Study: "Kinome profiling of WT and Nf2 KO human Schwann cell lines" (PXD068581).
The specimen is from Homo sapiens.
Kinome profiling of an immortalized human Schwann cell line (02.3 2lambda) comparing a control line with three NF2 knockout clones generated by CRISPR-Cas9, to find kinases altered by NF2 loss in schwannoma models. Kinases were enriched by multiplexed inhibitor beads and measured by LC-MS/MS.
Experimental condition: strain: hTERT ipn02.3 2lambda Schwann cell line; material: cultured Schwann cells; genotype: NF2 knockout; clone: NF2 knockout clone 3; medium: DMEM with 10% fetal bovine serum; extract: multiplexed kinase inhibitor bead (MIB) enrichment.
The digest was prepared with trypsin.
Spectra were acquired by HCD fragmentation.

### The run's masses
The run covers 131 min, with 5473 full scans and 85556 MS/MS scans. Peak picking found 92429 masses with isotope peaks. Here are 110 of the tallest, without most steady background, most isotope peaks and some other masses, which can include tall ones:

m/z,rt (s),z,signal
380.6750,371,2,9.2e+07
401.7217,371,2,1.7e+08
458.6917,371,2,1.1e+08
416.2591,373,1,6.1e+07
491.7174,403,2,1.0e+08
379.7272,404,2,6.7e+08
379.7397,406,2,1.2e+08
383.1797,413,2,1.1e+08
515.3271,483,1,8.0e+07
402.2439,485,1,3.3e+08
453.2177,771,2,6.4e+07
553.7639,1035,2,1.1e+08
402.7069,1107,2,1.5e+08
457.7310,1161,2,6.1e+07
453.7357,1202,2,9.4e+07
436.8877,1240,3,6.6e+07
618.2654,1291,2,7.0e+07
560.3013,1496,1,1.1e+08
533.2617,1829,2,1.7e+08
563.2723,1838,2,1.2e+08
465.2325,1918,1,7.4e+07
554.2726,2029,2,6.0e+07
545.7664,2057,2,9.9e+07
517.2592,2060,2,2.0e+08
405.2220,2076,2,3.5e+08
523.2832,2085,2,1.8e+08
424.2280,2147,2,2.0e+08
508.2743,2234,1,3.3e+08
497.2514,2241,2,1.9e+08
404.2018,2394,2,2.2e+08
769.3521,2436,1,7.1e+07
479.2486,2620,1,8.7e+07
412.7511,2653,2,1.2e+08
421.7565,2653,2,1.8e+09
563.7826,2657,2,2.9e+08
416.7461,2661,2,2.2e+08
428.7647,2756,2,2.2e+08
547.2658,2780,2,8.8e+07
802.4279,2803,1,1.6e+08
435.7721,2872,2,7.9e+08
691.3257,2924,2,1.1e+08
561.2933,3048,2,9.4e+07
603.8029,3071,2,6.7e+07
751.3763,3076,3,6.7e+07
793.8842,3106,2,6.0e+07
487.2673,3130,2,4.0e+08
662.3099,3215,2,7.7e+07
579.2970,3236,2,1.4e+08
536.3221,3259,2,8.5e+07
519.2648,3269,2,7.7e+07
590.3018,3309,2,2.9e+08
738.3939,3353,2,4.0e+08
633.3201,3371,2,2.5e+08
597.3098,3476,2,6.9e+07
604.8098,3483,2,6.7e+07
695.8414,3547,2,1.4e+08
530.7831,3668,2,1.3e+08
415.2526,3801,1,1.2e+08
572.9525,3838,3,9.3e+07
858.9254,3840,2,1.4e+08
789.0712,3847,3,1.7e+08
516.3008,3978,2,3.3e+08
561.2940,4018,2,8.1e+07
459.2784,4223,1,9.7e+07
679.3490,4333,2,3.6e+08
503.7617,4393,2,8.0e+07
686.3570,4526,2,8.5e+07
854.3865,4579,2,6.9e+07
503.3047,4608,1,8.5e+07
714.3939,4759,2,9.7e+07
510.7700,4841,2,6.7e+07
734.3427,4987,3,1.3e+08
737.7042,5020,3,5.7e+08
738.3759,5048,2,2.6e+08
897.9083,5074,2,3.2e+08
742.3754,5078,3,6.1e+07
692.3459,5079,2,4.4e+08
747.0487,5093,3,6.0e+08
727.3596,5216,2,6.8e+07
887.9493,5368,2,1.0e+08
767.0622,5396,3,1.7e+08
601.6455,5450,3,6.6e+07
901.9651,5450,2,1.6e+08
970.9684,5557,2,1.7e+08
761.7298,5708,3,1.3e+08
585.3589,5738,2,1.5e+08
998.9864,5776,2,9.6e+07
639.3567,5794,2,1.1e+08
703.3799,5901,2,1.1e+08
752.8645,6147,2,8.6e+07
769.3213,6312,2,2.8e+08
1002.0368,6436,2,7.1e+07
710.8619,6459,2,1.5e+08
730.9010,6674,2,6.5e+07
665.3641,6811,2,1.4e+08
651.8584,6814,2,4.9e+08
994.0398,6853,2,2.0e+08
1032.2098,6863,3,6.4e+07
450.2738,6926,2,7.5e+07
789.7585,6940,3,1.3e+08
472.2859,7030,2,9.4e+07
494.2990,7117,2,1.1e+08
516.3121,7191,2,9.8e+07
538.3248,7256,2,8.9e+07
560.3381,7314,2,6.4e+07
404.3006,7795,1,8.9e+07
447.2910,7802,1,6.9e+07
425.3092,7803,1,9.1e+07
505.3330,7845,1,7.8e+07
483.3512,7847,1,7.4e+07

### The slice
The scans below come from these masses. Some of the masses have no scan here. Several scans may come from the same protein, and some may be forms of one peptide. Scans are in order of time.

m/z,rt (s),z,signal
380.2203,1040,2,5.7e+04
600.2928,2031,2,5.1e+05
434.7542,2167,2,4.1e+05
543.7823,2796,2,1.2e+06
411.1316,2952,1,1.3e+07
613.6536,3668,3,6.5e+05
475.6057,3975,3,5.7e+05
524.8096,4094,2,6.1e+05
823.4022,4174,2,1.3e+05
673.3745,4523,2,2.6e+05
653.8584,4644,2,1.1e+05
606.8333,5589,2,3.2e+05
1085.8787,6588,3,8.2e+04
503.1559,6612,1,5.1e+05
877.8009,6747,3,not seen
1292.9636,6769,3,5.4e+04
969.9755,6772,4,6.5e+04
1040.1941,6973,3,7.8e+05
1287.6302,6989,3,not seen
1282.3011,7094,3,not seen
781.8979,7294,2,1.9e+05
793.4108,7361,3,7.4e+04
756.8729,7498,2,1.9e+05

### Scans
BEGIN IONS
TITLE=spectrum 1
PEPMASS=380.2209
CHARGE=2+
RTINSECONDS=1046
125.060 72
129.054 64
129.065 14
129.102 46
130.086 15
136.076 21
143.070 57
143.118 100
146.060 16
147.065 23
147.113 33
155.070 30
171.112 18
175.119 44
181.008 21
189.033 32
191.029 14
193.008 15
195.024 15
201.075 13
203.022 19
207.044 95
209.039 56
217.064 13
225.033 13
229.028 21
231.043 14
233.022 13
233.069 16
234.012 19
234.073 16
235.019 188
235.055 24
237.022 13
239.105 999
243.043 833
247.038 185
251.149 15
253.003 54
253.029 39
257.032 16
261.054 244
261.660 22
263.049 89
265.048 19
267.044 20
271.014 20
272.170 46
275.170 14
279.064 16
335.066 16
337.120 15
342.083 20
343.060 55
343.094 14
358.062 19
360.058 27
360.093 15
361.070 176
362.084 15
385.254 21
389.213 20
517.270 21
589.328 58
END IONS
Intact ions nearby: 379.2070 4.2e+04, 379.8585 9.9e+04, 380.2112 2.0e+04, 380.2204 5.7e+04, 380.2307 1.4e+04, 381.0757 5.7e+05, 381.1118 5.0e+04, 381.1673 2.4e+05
Marked peaks: 143.118 -> a2+, 589.328 -> y6+, 129.102 -> y1-H2O+, 147.113 -> y1+, 389.213 -> y4+, 171.112 -> b2+, 130.086 -> y1-NH3+, 275.170 -> y3+
Potential peptides: {"AVSLNGAK": 0.50}
From: Filamin-A (FLNA, P21333), if the peptide is right

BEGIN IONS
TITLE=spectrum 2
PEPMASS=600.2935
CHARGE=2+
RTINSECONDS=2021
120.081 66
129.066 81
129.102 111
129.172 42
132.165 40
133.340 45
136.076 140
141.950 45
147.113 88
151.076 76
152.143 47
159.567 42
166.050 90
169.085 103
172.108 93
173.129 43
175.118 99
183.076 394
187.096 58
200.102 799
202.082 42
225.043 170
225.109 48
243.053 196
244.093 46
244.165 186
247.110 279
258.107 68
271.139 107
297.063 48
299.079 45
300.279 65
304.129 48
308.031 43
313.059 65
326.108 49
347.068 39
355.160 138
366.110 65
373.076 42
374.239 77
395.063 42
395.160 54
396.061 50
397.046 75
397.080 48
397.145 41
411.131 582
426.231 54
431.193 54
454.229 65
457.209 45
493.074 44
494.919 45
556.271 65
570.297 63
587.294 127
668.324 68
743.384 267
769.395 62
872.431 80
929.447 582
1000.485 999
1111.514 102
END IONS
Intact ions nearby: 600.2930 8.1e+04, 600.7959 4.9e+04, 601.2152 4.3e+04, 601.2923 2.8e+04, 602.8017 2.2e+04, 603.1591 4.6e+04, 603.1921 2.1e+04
Marked peaks: 1000.485 -> y10+, 200.102 -> b2+, 929.447 -> y9+, 183.076 -> b2-NH3+, 247.110 -> y2+, 743.384 -> y7+, 587.294 -> y5+, 271.139 -> b3+, 1111.514 -> y11-NH3+, 172.108 -> a2+, 129.066 -> int AG, 872.431 -> y8+, 258.107 -> int AGE, 769.395 -> b8+, 431.193 -> y4+, 244.093 -> int GEG
Potential peptides: {"AQAGEGVRPSPM": 0.99}
From: Pyridoxal kinase (PDXK, O00764)

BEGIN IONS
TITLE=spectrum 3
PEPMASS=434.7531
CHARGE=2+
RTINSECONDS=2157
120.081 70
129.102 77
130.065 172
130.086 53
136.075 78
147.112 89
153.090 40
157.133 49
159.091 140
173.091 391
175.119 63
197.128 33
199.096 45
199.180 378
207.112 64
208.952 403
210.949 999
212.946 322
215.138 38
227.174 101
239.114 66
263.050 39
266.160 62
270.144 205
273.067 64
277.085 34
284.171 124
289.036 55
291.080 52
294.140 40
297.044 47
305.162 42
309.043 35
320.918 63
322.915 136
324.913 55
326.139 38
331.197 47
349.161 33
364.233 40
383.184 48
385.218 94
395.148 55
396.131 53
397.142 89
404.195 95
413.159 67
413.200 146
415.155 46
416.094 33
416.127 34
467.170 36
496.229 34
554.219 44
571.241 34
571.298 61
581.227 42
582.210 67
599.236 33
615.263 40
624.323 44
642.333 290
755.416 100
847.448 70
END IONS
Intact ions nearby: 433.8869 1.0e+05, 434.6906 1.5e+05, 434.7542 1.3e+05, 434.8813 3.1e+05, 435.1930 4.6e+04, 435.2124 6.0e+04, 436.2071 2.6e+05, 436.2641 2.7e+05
Marked peaks: 199.180 -> a2+, 642.333 -> y5+, 159.091 -> immonium W, 284.171 -> y2+, 227.174 -> b2+, 755.416 -> y6+, 385.218 -> y3+, 147.112 -> y1+, 129.102 -> y1-H2O+, 266.160 -> y2-H2O+, 571.298 -> y4+, 130.086 -> y1-NH3+, 624.323 -> y5-H2O+, 496.229 -> int AWTH
Potential peptides: {"LLAWTHK": 0.99}
From: Pyridoxal kinase (PDXK, O00764)

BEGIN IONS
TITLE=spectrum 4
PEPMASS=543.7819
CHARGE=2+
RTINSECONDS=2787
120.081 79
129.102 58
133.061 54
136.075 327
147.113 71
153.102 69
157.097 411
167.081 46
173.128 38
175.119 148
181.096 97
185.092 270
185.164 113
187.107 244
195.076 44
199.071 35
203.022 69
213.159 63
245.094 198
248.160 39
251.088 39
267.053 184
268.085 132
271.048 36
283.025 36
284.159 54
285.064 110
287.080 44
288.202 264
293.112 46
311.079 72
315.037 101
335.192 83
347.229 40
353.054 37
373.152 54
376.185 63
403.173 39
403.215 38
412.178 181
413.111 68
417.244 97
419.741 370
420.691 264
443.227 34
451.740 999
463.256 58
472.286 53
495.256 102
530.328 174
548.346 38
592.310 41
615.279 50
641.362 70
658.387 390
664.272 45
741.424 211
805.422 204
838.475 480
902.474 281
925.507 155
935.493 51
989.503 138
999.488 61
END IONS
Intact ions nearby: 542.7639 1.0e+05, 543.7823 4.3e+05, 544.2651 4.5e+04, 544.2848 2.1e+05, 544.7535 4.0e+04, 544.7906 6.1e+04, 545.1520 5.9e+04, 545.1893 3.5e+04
Marked peaks: 451.740 -> y7++, 838.475 -> y7-CH4SO+, 157.097 -> a2+, 658.387 -> y5+, 419.741 -> y7-CH4SO++, 902.474 -> y7+, 185.092 -> b2+, 288.202 -> y2+, 741.424 -> y6-CH4SO+, 805.422 -> y6+, 245.094 -> int PM[Oxidation], 530.328 -> y4+, 925.507 -> y8-CH4SO+, 175.119 -> y1+, 989.503 -> y8+, 495.256 -> y8++, 417.244 -> y3+, 641.362 -> y5-NH3+, 463.256 -> y8-CH4SO++, 373.152 -> int PM[Oxidation]Q, 615.279 -> int PM[Oxidation]QLE, 167.081 -> b2-H2O+, 403.215 -> y6++, 443.227 -> y7-NH3++
Potential peptides: {"PSPM[Oxidation]QLELR": 0.99}
From: Pyridoxal kinase (PDXK, O00764)

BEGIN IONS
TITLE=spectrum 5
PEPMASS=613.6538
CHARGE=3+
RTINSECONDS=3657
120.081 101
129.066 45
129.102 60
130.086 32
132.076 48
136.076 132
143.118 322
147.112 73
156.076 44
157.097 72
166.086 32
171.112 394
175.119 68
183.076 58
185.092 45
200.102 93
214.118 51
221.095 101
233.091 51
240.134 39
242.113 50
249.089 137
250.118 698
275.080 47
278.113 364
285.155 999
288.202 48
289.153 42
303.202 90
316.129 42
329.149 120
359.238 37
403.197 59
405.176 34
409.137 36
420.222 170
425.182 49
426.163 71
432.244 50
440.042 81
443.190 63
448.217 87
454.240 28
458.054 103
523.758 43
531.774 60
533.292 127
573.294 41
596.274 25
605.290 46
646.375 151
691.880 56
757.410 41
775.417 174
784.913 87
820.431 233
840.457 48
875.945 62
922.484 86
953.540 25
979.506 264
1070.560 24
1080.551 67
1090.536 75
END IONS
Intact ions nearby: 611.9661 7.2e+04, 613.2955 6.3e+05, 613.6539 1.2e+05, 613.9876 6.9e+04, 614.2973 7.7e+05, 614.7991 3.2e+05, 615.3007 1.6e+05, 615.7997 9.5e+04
Marked peaks: 820.431 -> y15++, 200.102 -> b2+, 784.913 -> y14++, 175.119 -> y1+, 875.945 -> y16-NH3++, 183.076 -> b2-NH3+, 691.880 -> y12++, 288.202 -> y2+, 1070.560 -> y9+
Potential peptides: {"AQAGEGVRPSPMQLELR": 0.90}
From: Pyridoxal kinase (PDXK, O00764)
Further peaks fit a co-eluting peptide: M[Oxidation]TGFELTEGVK, charge 2, m/z 614.30; its peaks: 147.112 -> y1+, 249.089 -> b2+, 303.202 -> y3+, 432.244 -> y4+, 533.292 -> y5+, 646.375 -> y6+, 775.417 -> y7+, 922.484 -> y8+, 979.506 -> y9+, 1080.551 -> y10+

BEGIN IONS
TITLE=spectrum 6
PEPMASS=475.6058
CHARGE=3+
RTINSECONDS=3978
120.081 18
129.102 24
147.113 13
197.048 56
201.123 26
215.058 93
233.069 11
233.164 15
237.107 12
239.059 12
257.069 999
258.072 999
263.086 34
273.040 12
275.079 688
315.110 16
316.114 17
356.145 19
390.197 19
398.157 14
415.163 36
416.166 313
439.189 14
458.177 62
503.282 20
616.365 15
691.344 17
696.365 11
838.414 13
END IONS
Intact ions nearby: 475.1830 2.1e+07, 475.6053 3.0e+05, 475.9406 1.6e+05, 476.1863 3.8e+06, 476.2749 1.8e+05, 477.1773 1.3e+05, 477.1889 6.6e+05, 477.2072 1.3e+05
Marked peaks: 201.123 -> a2+, 129.102 -> y1-H2O+, 503.282 -> y4+, 390.197 -> y3+, 616.365 -> y5+, 147.113 -> y1+, 696.365 -> b6+
Potential peptides: {"DLKPQNLLINEK": 0.90}
From: Cyclin-dependent kinase 17 (CDK17, Q00537)

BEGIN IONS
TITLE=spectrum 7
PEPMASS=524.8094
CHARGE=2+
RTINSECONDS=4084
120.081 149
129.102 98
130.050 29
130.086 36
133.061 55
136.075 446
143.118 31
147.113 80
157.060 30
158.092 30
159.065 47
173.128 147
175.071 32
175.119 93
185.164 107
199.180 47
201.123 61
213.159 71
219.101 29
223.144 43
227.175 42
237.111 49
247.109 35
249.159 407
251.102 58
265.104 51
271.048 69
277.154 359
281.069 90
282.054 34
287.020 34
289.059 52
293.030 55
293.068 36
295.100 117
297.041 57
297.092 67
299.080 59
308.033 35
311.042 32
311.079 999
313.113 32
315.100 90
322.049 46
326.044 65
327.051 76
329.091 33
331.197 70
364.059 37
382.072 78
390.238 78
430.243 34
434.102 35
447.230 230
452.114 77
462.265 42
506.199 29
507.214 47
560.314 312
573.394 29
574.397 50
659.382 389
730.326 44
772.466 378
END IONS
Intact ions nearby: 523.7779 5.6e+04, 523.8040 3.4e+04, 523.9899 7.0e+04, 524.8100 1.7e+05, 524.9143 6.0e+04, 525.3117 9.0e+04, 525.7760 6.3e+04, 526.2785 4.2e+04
Marked peaks: 136.075 -> immonium Y, 249.159 -> a2+, 659.382 -> y6+, 772.466 -> y7+, 277.154 -> b2+, 560.314 -> y5+, 447.230 -> y4+, 185.164 -> int IV-CO, 175.119 -> y1+, 390.238 -> b3+, 213.159 -> int IV, 199.180 -> int LI-CO, 227.175 -> int LI, 158.092 -> y1-NH3+
Potential peptides: {"YLIVLGSQR": 0.99}
From: Pyridoxal kinase (PDXK, O00764)

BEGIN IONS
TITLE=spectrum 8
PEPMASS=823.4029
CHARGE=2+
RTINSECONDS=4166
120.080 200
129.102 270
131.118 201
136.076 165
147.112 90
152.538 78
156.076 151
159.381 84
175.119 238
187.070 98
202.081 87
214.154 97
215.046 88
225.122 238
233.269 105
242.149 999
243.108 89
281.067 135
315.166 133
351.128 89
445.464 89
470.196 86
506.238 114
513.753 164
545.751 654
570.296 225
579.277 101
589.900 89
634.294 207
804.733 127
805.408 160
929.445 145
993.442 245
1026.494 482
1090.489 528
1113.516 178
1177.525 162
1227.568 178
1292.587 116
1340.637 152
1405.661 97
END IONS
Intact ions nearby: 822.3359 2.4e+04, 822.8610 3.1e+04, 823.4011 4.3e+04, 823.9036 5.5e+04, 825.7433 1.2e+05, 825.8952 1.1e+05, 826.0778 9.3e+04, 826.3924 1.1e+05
Marked peaks: 242.149 -> b2+, 545.751 -> y9++, 1090.489 -> y9+, 1026.494 -> y9-CH4SO+, 993.442 -> y8+, 175.119 -> y1+, 225.122 -> b2-NH3+, 570.296 -> y5-CH4SO+, 634.294 -> y5+, 120.080 -> immonium F, 1227.568 -> y11-CH4SO+, 513.753 -> y9-CH4SO++, 1177.525 -> y10+, 929.445 -> y8-CH4SO+, 315.166 -> int INS, 506.238 -> y4+, 214.154 -> a2+, 202.081 -> int NS
Potential peptides: {"LQINSPPFDQPM[Oxidation]SR": 0.99}
From: Cyclin-dependent kinase 17 (CDK17, Q00537)

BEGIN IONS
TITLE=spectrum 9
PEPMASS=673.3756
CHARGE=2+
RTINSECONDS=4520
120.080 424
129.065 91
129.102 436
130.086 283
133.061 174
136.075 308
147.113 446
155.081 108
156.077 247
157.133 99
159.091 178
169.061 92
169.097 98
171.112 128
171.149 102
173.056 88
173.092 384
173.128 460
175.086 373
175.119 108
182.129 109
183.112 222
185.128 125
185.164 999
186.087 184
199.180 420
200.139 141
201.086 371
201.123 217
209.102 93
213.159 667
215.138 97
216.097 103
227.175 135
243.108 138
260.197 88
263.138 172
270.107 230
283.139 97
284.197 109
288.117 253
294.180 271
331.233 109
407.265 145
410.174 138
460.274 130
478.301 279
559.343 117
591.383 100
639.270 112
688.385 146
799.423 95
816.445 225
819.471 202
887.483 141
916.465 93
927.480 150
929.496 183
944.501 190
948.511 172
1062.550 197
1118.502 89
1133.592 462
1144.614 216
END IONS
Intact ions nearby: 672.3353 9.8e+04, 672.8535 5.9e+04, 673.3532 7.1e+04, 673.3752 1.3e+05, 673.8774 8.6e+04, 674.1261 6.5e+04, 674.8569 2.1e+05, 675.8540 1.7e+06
Marked peaks: 185.164 -> a2+, 213.159 -> b2+, 1133.592 -> y10+, 147.113 -> y1+, 129.102 -> y1-H2O+, 120.080 -> immonium F, 130.086 -> y1-NH3+, 478.301 -> y4+, 294.180 -> y2+, 819.471 -> y7+, 1062.550 -> y9+, 948.511 -> y8+, 407.265 -> y3+, 284.197 -> b3+, 591.383 -> y5+
Potential peptides: {"VLANENNIALFK": 0.99}
From: Ran-binding protein 6 (RANBP6, O60518)

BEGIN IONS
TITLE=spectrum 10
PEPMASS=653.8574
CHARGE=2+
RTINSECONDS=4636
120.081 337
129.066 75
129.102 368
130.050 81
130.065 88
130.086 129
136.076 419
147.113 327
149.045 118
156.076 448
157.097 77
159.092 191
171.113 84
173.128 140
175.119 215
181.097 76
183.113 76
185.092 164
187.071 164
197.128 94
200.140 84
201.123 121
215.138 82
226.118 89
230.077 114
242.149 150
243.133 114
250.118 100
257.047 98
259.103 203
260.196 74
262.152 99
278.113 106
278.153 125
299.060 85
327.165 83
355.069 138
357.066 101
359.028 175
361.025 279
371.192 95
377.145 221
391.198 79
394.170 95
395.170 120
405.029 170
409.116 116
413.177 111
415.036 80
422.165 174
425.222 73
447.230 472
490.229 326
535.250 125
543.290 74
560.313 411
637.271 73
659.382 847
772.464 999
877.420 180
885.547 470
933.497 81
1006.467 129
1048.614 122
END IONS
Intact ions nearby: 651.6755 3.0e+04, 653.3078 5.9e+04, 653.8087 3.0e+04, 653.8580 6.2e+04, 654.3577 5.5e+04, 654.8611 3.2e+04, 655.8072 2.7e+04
Relative to scan 7, the neutral mass is about 258.10 Da heavier. Recurring here: that scan's y1+, y4+, y5+, y6+ and y7+. Shifted by that mass: that scan's b2+ to 535.250 (b5+ here).
Marked peaks: 772.464 -> y7+, 659.382 -> y6+, 447.230 -> y4+, 885.547 -> y8+, 136.076 -> immonium Y, 560.313 -> y5+, 175.119 -> y1+, 259.103 -> b3+, 422.165 -> b4+, 535.250 -> b5+, 1048.614 -> y9+, 394.170 -> a4+, 391.198 -> int NYL, 543.290 -> y5-NH3+
Potential peptides: {"GSNYLIVLGSQR": 0.99}
From: Pyridoxal kinase (PDXK, O00764)

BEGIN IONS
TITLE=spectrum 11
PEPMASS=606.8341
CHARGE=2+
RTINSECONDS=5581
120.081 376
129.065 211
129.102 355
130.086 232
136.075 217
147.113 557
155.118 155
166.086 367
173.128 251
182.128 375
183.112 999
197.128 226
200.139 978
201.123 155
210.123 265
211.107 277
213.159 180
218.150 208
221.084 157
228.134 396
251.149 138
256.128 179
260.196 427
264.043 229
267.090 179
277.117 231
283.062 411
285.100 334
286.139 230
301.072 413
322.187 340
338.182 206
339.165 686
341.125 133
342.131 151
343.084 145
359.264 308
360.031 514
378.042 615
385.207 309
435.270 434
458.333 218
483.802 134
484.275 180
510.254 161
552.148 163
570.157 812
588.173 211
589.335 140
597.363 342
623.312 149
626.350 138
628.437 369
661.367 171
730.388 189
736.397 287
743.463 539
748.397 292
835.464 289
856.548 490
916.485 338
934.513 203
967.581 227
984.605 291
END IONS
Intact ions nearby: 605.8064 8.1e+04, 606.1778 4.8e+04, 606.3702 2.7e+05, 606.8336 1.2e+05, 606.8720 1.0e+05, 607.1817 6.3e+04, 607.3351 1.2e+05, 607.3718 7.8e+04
Marked peaks: 435.270 -> b4+, 120.081 -> immonium F, 166.086 -> y1+, 322.187 -> b3+, 916.485 -> b9-H2O+, 748.397 -> b7+, 730.388 -> b7-H2O+, 661.367 -> b6+, 251.149 -> b2+
Potential peptides: {"IHALPESVSIF": 0.90}
From: Cyclin-dependent kinase 17 (CDK17, Q00537)

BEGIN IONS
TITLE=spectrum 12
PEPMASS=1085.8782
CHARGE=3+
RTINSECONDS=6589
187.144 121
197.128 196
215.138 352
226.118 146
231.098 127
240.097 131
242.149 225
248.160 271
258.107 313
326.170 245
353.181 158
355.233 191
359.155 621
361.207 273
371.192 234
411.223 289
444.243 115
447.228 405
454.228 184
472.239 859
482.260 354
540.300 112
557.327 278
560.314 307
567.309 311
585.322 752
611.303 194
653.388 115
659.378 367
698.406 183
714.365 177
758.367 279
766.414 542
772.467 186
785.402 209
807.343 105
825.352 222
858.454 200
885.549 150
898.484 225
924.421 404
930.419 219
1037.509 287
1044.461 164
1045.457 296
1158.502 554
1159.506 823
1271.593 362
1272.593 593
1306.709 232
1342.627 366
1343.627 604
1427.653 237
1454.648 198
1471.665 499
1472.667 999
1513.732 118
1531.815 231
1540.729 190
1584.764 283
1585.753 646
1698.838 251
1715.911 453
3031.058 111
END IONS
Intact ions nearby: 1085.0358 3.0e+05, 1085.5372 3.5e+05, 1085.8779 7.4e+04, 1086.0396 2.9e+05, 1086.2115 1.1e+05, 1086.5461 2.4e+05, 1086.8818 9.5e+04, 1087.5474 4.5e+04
Compared with scan 10, this peptide measures about 1948.91 Da heavier. Shared peaks include that scan's y4+, y5+, y6+, y7+ and y8+.
Marked peaks: 766.414 -> y14++, 1715.911 -> y16+, 447.228 -> y4+, 924.421 -> b9+, 659.378 -> y6+, 560.314 -> y5+, 1037.509 -> b10+, 326.170 -> int DLP, 1427.653 -> b14+, 1306.709 -> y12+, 1531.815 -> y14+, 825.352 -> b8+, 858.454 -> y16++, 1540.729 -> b15+, 772.467 -> y7+, 885.549 -> y8+, 807.343 -> b8-H2O+
Potential peptides: {"HSMGPDTVVITSSDLPSPQGSNYLIVLGSQR": 0.90}
From: Pyridoxal kinase (PDXK, O00764)

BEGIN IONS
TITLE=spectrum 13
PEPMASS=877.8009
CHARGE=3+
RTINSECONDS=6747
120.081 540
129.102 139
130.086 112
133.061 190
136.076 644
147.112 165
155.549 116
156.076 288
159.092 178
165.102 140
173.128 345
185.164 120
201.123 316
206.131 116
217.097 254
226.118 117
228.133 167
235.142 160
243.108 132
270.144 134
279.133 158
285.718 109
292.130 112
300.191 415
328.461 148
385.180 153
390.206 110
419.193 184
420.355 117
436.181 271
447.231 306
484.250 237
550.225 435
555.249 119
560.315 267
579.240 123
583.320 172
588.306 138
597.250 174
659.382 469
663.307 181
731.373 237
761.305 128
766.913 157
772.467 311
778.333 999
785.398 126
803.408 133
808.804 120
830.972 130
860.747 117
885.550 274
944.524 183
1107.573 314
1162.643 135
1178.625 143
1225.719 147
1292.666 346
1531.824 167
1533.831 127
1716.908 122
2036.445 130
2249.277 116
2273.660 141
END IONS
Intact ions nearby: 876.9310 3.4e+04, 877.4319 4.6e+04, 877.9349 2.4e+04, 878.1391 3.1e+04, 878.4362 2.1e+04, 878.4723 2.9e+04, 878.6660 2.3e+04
Relative to scan 12, the neutral mass is about 624.23 Da lighter. The peaks in common include scan 12's y4+, y5+, y6+, y7+, y8+ and y14+. Moved by the same mass: that scan's b8+ to 201.123 (b2+ here), b9+ to 300.191 (b3+ here), b14+ to 803.408 (b8+ here).
Marked peaks: 136.076 -> immonium Y, 659.382 -> y6+, 300.191 -> b3+, 173.128 -> a2+, 201.123 -> b2+, 772.467 -> y7+, 447.231 -> y4+, 885.550 -> y8+, 560.315 -> y5+, 1531.824 -> y14+, 803.408 -> b8+, 785.398 -> b8-H2O+, 390.206 -> y3+
Potential peptides: {"TVVITSSDLPSPQGSNYLIVLGSQR": 0.90}
From: Pyridoxal kinase (PDXK, O00764)

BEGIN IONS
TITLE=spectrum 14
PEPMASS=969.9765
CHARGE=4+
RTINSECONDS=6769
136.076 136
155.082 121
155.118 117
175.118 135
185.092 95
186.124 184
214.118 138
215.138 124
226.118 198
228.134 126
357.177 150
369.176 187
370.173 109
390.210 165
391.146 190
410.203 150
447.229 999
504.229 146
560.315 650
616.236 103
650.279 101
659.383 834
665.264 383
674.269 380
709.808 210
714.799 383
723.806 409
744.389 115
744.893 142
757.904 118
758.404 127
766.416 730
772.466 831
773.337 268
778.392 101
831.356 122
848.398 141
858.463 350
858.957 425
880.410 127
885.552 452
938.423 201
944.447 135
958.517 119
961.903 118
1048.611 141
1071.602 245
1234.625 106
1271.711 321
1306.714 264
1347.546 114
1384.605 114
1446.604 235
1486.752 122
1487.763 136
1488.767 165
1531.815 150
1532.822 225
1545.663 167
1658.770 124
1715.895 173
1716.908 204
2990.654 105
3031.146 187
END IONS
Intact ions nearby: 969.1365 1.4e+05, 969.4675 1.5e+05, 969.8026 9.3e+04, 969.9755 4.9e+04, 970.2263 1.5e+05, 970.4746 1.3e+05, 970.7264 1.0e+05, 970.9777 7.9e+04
Marked peaks: 447.229 -> y4+, 659.383 -> y6+, 772.466 -> y7+, 766.416 -> y14++, 560.315 -> y5+, 885.552 -> y8+, 858.957 -> y16++ M+1, 723.806 -> b13++, 665.264 -> b12-H2O++, 714.799 -> b13-H2O++, 674.269 -> b12++, 858.463 -> y16++, 773.337 -> b14++, 1306.714 -> y12+, 1446.604 -> b13+, 1532.822 -> y14+ M+1, 1716.908 -> y16+ M+1, 226.118 -> int PQ, 391.146 -> int TSSD, 1715.895 -> y16+, 1545.663 -> b14+, 390.210 -> y3+, 410.203 -> int PSPQ, 1531.815 -> y14+, 1048.611 -> y9+, 136.076 -> immonium Y, 175.118 -> y1+, 758.404 -> y14-NH3++ M+1, 880.410 -> b16++, 1658.770 -> b15+, 215.138 -> int IT, 155.082 -> int GP, 757.904 -> y14-NH3++, 1347.546 -> b12+, 370.173 -> int SPQG, 185.092 -> int PS
Potential peptides: {"VMDM[Oxidation]LHSM[Oxidation]GPDTVVITSSDLPSPQGSNYLIVLGSQR": 0.45, "VM[Oxidation]DMLHSM[Oxidation]GPDTVVITSSDLPSPQGSNYLIVLGSQR": 0.30, "VM[Oxidation]DM[Oxidation]LHSMGPDTVVITSSDLPSPQGSNYLIVLGSQR": 0.15}
From: Pyridoxal kinase (PDXK, O00764)

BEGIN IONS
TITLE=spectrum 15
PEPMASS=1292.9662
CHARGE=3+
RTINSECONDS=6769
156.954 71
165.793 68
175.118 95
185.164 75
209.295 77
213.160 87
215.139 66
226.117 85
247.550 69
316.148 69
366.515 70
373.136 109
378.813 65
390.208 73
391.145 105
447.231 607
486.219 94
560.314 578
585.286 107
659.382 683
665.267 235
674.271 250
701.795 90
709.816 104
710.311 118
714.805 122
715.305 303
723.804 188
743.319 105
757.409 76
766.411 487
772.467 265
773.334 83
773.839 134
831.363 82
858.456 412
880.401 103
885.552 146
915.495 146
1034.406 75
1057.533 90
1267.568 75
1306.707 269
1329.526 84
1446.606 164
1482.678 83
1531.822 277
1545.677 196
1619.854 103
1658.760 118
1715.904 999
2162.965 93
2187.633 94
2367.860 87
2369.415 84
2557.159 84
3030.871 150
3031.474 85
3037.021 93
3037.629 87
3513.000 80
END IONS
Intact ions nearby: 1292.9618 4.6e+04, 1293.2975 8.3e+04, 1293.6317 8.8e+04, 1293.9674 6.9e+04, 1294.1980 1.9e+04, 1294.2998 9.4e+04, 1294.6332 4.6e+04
Relative to scan 12, this peptide measures about 621.26 Da heavier. Shared peaks include scan 12's y6+, y7+, y8+, y12+, y14+, y14++, y16+ and y16++. Moved by the same mass: scan 12's b8+ to 1446.606 (b13+ here), b9+ to 1545.677 (b14+ here), b10+ to 1658.760 (b15+ here).
Marked peaks: 1715.904 -> y16+, 659.382 -> y6+, 447.231 -> y4+, 560.314 -> y5+, 766.411 -> y14++, 858.456 -> y16++, 1531.822 -> y14+, 1306.707 -> y12+, 772.467 -> y7+, 674.271 -> b12++, 665.267 -> b12-H2O++, 1545.677 -> b14+, 723.804 -> b13++, 1446.606 -> b13+, 885.552 -> y8+, 773.839 -> b14++ M+1, 714.805 -> b13-H2O++, 1658.760 -> b15+, 743.319 -> b6+, 391.145 -> int TSSD, 880.401 -> b16++, 175.118 -> y1+, 213.160 -> int VI, 226.117 -> int PQ, 1329.526 -> b12-H2O+, 773.334 -> b14++, 757.409 -> y14-H2O++, 1034.406 -> b9+, 185.164 -> int VI-CO, 390.208 -> y3+, 316.148 -> int DTV, 215.139 -> int IT
Potential peptides: {"VMDM[Oxidation]LHSM[Oxidation]GPDTVVITSSDLPSPQGSNYLIVLGSQR": 0.50, "VM[Oxidation]DMLHSM[Oxidation]GPDTVVITSSDLPSPQGSNYLIVLGSQR": 0.35}
From: Pyridoxal kinase (PDXK, O00764)

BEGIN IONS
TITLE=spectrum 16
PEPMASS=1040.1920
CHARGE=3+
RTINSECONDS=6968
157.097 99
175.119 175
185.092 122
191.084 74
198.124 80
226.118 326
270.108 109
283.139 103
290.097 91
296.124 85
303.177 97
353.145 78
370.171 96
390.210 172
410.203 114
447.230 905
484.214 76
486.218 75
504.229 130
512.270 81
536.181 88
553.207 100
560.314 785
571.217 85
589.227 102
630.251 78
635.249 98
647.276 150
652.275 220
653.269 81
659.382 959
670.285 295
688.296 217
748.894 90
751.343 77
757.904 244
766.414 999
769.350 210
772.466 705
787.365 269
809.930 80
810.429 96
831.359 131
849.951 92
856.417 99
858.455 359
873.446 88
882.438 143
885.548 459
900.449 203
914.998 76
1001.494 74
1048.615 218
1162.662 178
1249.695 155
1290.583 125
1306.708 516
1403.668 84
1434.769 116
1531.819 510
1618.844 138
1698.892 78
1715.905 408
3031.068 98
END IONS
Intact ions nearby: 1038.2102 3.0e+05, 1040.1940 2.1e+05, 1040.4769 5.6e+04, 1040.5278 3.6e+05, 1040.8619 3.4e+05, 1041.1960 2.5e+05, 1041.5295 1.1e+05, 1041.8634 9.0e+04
Compared with scan 12, this peptide measures about 137.06 Da lighter. Shared peaks include scan 12's y6+, y7+, y8+, y12+, y14+, y14++, y16+ and y16++. Moved by the same mass: that scan's b8+ to 688.296 (b7+ here), b9+ to 787.365 (b8+ here), b10+ to 900.449 (b9+ here), b14+ to 1290.583 (b13+ here), b15+ to 1403.668 (b14+ here).
Marked peaks: 766.414 -> y14++, 659.382 -> y6+, 447.230 -> y4+, 560.314 -> y5+, 772.466 -> y7+, 1306.708 -> y12+, 1531.819 -> y14+, 885.548 -> y8+, 1715.905 -> y16+, 858.455 -> y16++, 226.118 -> int PQ, 670.285 -> b7-H2O+, 787.365 -> b8+, 757.904 -> y14-NH3++, 1048.615 -> y9+, 688.296 -> b7+, 769.350 -> b8-H2O+, 900.449 -> b9+, 1162.662 -> y10+, 175.119 -> y1+, 390.210 -> y3+, 1249.695 -> y11+, 647.276 -> int PQGSNY, 882.438 -> b9-H2O+, 1618.844 -> y15+, 1290.583 -> b13+, 185.092 -> int PS, 1434.769 -> y13+, 410.203 -> int PSPQ, 270.108 -> int GPD, 283.139 -> int PQG, 589.227 -> b6+, 157.097 -> int PS-CO, 303.177 -> y2+, 810.429 -> y15++ M+1, 370.171 -> int SPQG, 849.951 -> y16-NH3++, 290.097 -> int SSD, 571.217 -> b6-H2O+, 1403.668 -> b14+, 512.270 -> int PDTVV, 198.124 -> int PQ-CO, 809.930 -> y15++, 1698.892 -> y16-NH3+, 914.998 -> y17++, 484.214 -> int PQGSN, 191.084 -> a2+, 1001.494 -> b10+
Potential peptides: {"SMGPDTVVITSSDLPSPQGSNYLIVLGSQR": 0.99}
From: Pyridoxal kinase (PDXK, O00764)

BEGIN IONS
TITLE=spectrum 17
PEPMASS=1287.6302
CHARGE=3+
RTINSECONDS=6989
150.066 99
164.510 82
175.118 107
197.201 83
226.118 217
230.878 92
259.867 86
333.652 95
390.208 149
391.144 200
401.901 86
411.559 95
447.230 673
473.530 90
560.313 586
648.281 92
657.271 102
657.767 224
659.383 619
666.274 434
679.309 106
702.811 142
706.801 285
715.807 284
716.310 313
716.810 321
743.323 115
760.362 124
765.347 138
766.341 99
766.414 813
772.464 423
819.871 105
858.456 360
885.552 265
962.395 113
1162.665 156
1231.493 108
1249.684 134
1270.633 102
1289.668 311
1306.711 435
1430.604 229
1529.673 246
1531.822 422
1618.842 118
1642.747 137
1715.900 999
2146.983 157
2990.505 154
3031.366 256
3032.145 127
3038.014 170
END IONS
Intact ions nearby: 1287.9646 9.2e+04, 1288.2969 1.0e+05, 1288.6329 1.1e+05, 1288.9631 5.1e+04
Relative to scan 12, the neutral mass is about 605.26 Da heavier. Shared peaks include scan 12's y6+, y7+, y8+, y12+, y14+, y14++, y16+ and y16++. Moved by the same mass: that scan's b8+ to 1430.604 (b13+ here), b9+ to 1529.673 (b14+ here), b10+ to 1642.747 (b15+ here).
Marked peaks: 1715.900 -> y16+, 766.414 -> y14++, 447.230 -> y4+, 659.383 -> y6+, 560.313 -> y5+, 1306.711 -> y12+, 666.274 -> b12++, 772.464 -> y7+, 1531.822 -> y14+, 858.456 -> y16++, 716.810 -> b13++ M+2, 716.310 -> b13++ M+1, 1289.668 -> y12-NH3+, 706.801 -> b13-H2O++, 715.807 -> b13++, 885.552 -> y8+, 1529.673 -> b14+, 1430.604 -> b13+, 226.118 -> int PQ, 391.144 -> int TSSD, 1162.665 -> y10+, 390.208 -> y3+, 765.347 -> b14++, 1642.747 -> b15+, 1249.684 -> y11+, 1618.842 -> y15+, 743.323 -> b6+, 175.118 -> y1+, 657.271 -> b12-H2O++
Potential peptides: {"VMDM[Oxidation]LHSMGPDTVVITSSDLPSPQGSNYLIVLGSQR": 0.55, "VM[Oxidation]DMLHSMGPDTVVITSSDLPSPQGSNYLIVLGSQR": 0.35, "VMDMLHSM[Oxidation]GPDTVVITSSDLPSPQGSNYLIVLGSQR": 0.05}
From: Pyridoxal kinase (PDXK, O00764)

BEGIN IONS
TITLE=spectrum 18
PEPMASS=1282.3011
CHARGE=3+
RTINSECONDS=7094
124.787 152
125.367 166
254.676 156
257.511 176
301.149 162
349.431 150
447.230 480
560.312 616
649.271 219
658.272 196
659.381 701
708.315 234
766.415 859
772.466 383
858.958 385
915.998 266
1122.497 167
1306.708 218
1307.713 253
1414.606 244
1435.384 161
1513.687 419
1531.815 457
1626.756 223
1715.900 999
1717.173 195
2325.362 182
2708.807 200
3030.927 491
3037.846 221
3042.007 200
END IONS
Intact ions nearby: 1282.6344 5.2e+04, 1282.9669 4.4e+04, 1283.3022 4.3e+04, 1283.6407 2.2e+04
Relative to scan 12, the neutral mass is about 589.27 Da heavier. Recurring here: that scan's y4+, y5+, y6+, y7+, y12+, y14+, y14++ and y16+. Shifted by that mass: that scan's b8+ to 1414.606 (b13+ here), b9+ to 1513.687 (b14+ here), b10+ to 1626.756 (b15+ here).
Marked peaks: 1715.900 -> y16+, 766.415 -> y14++, 659.381 -> y6+, 560.312 -> y5+, 447.230 -> y4+, 1531.815 -> y14+, 1513.687 -> b14+, 772.466 -> y7+, 1307.713 -> y12+ M+1, 1414.606 -> b13+, 1626.756 -> b15+, 649.271 -> b12-H2O++, 1306.708 -> y12+, 658.272 -> b12++
Potential peptides: {"VMDMLHSMGPDTVVITSSDLPSPQGSNYLIVLGSQR": 0.90}
From: Pyridoxal kinase (PDXK, O00764)

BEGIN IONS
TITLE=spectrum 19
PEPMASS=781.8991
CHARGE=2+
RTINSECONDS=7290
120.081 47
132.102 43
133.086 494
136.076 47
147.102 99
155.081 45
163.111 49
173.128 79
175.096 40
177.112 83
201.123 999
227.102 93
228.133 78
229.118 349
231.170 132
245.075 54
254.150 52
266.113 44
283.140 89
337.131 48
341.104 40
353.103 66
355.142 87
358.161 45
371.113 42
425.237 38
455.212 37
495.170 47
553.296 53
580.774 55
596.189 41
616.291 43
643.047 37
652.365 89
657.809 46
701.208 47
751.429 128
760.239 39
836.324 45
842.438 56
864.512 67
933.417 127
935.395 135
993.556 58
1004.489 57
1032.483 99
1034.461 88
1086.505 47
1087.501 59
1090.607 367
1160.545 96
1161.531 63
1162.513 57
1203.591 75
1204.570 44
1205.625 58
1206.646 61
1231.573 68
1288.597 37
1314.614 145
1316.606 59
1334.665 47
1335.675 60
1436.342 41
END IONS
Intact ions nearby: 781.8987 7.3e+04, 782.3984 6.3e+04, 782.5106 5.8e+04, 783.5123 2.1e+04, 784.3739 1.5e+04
Marked peaks: -
Potential peptides: unassigned

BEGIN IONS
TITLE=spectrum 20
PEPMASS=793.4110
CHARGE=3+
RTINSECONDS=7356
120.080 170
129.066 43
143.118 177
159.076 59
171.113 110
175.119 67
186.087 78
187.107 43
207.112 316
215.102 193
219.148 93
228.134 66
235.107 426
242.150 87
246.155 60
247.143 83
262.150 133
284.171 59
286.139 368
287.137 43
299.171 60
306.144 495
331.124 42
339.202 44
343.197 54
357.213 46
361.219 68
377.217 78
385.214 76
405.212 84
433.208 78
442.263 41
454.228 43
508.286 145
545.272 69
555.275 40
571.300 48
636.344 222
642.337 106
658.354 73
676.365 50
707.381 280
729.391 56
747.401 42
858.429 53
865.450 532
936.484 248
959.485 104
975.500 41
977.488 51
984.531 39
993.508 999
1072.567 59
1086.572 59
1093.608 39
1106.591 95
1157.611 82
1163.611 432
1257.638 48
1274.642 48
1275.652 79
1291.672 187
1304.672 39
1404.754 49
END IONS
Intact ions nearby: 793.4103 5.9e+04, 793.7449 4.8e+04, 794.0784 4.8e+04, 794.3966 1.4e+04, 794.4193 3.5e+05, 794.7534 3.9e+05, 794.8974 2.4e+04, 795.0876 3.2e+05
Against scan 3, the neutral mass is about 1509.72 Da heavier. Shared peaks include that scan's y2+, y4+ and y5+.
Marked peaks: 286.139 -> b3+, 215.102 -> b2+, 120.080 -> immonium F, 642.337 -> y5+, 405.212 -> int FVGT, 1157.611 -> y10+, 433.208 -> int DAVF, 284.171 -> y2+, 1086.572 -> y9+, 571.300 -> y4+, 1274.642 -> b13-H2O+, 187.107 -> a2+, 331.124 -> int GTGD, 1304.672 -> y11+, 1093.608 -> y10-CH4SO+
Potential peptides: {"VDAVFVGTGDLFAAM[Oxidation]LLAWTHK": 0.90}
From: Pyridoxal kinase (PDXK, O00764)

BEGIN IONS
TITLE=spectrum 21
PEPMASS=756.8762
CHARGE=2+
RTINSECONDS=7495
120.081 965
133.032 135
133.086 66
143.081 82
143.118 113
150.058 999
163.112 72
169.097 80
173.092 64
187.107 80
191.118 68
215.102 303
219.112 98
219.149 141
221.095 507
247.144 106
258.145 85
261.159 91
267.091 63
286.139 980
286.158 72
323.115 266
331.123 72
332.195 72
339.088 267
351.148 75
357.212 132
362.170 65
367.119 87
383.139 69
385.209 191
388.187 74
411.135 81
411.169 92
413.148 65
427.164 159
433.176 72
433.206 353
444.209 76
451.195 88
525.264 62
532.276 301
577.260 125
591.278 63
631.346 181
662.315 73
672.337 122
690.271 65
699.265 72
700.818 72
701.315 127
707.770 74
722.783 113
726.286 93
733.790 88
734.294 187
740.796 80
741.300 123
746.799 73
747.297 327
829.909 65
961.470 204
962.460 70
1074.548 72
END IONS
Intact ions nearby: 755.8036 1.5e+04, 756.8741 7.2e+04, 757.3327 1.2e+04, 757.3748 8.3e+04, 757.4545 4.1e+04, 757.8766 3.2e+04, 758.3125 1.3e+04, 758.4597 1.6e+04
Against scan 20, this peptide measures about 865.47 Da lighter. The peaks in common include scan 20's b2+ and b3+. Moved by the same mass: scan 20's y9+ to 221.095 (y2+ here).
Marked peaks: 150.058 -> y1+, 286.139 -> b3+, 120.081 -> immonium F, 221.095 -> y2+, 433.206 -> int DAVF, 215.102 -> b2+, 532.276 -> b5+, 961.470 -> b10+, 385.209 -> b4+, 631.346 -> b6+, 219.149 -> int VF-CO, 357.212 -> a4+, 247.144 -> int VF, 219.112 -> int FA, 261.159 -> int LF, 258.145 -> a3+, 143.081 -> int AA, 187.107 -> a2+, 1074.548 -> b11+, 332.195 -> int LFA, 331.123 -> int GTGD, 191.118 -> int FA-CO
Potential peptides: {"VDAVFVGTGDLFAAM": 0.90}
From: Pyridoxal kinase (PDXK, O00764)

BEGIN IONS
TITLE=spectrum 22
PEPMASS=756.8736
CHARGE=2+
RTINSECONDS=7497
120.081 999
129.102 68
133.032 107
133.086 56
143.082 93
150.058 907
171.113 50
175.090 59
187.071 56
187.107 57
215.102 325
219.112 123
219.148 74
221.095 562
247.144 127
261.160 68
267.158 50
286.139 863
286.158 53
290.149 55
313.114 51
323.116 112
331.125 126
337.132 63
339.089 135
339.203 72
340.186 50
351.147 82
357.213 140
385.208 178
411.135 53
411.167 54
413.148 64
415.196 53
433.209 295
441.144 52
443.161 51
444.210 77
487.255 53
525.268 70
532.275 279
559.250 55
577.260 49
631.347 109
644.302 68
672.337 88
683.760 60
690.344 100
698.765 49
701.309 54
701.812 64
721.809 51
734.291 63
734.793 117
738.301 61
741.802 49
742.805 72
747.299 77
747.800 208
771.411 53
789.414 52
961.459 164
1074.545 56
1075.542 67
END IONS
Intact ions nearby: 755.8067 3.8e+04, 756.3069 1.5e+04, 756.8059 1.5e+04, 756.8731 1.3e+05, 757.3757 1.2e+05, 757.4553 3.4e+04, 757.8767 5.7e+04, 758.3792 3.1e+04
Same precursor as scan 21 and at about the same time. Recurring here: that scan's b3+, b4+, b5+, b6+, b10+, b11+, y1+ and y2+.
Marked peaks: 120.081 -> immonium F, 150.058 -> y1+, 286.139 -> b3+, 221.095 -> y2+, 215.102 -> b2+, 433.209 -> int DAVF, 532.275 -> b5+, 385.208 -> b4+, 961.459 -> b10+, 357.213 -> a4+, 247.144 -> int VF, 331.125 -> int GTGD, 219.112 -> int FA, 631.347 -> b6+, 143.082 -> int AA, 219.148 -> int VF-CO, 261.160 -> int LF, 1075.542 -> b11+ M+1, 187.107 -> a2+, 187.071 -> int DA, 1074.545 -> b11+, 290.149 -> int FAA, 789.414 -> b8+, 171.113 -> int AV
Potential peptides: {"VDAVFVGTGDLFAAM": 0.99}
From: Pyridoxal kinase (PDXK, O00764)

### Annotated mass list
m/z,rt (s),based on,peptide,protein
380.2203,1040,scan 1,AVSLNGAK (only a guess),"FLNA, if the peptide is right"
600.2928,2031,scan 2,AQAGEGVRPSPM,PDXK
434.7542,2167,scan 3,LLAWTHK,PDXK
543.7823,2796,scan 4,PSPM[Oxidation]QLELR,PDXK
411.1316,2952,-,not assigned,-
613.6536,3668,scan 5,AQAGEGVRPSPMQLELR,PDXK
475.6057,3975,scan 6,DLKPQNLLINEK,CDK17
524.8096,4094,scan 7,YLIVLGSQR,PDXK
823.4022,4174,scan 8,LQINSPPFDQPM[Oxidation]SR,CDK17
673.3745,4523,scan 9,VLANENNIALFK,RANBP6
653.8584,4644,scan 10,GSNYLIVLGSQR,PDXK
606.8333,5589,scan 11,IHALPESVSIF,CDK17
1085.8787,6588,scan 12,HSMGPDTVVITSSDLPSPQGSNYLIVLGSQR,PDXK
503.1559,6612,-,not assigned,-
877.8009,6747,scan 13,TVVITSSDLPSPQGSNYLIVLGSQR,PDXK
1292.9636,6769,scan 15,VMDM[Oxidation]LHSM[Oxidation]GPDTVVITSSDLPSPQGSNYLIVLGSQR (site uncertain),PDXK
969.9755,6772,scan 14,VMDM[Oxidation]LHSM[Oxidation]GPDTVVITSSDLPSPQGSNYLIVLGSQR (site uncertain),PDXK
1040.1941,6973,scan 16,SMGPDTVVITSSDLPSPQGSNYLIVLGSQR,PDXK
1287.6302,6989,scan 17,VMDM[Oxidation]LHSMGPDTVVITSSDLPSPQGSNYLIVLGSQR (site uncertain),PDXK
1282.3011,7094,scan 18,VMDMLHSMGPDTVVITSSDLPSPQGSNYLIVLGSQR,PDXK
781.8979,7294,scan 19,not assigned,-
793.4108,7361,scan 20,VDAVFVGTGDLFAAM[Oxidation]LLAWTHK,PDXK
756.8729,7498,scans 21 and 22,VDAVFVGTGDLFAAM,PDXK

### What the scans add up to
- Scans 2, 3, 4, 5, 7, 10, 12, 13, 14, 15, 16, 17, 18, 20, 21 and 22: 12 peptides of Pyridoxal kinase (PDXK, O00764). These scans cover residues 171-206, 226-247 and 276-292 of its 312 residues.
- Scans 6, 8 and 11: 3 peptides of Cyclin-dependent kinase 17 (CDK17, Q00537). These scans cover residues 161-174, 313-324 and 480-490 of its 523 residues.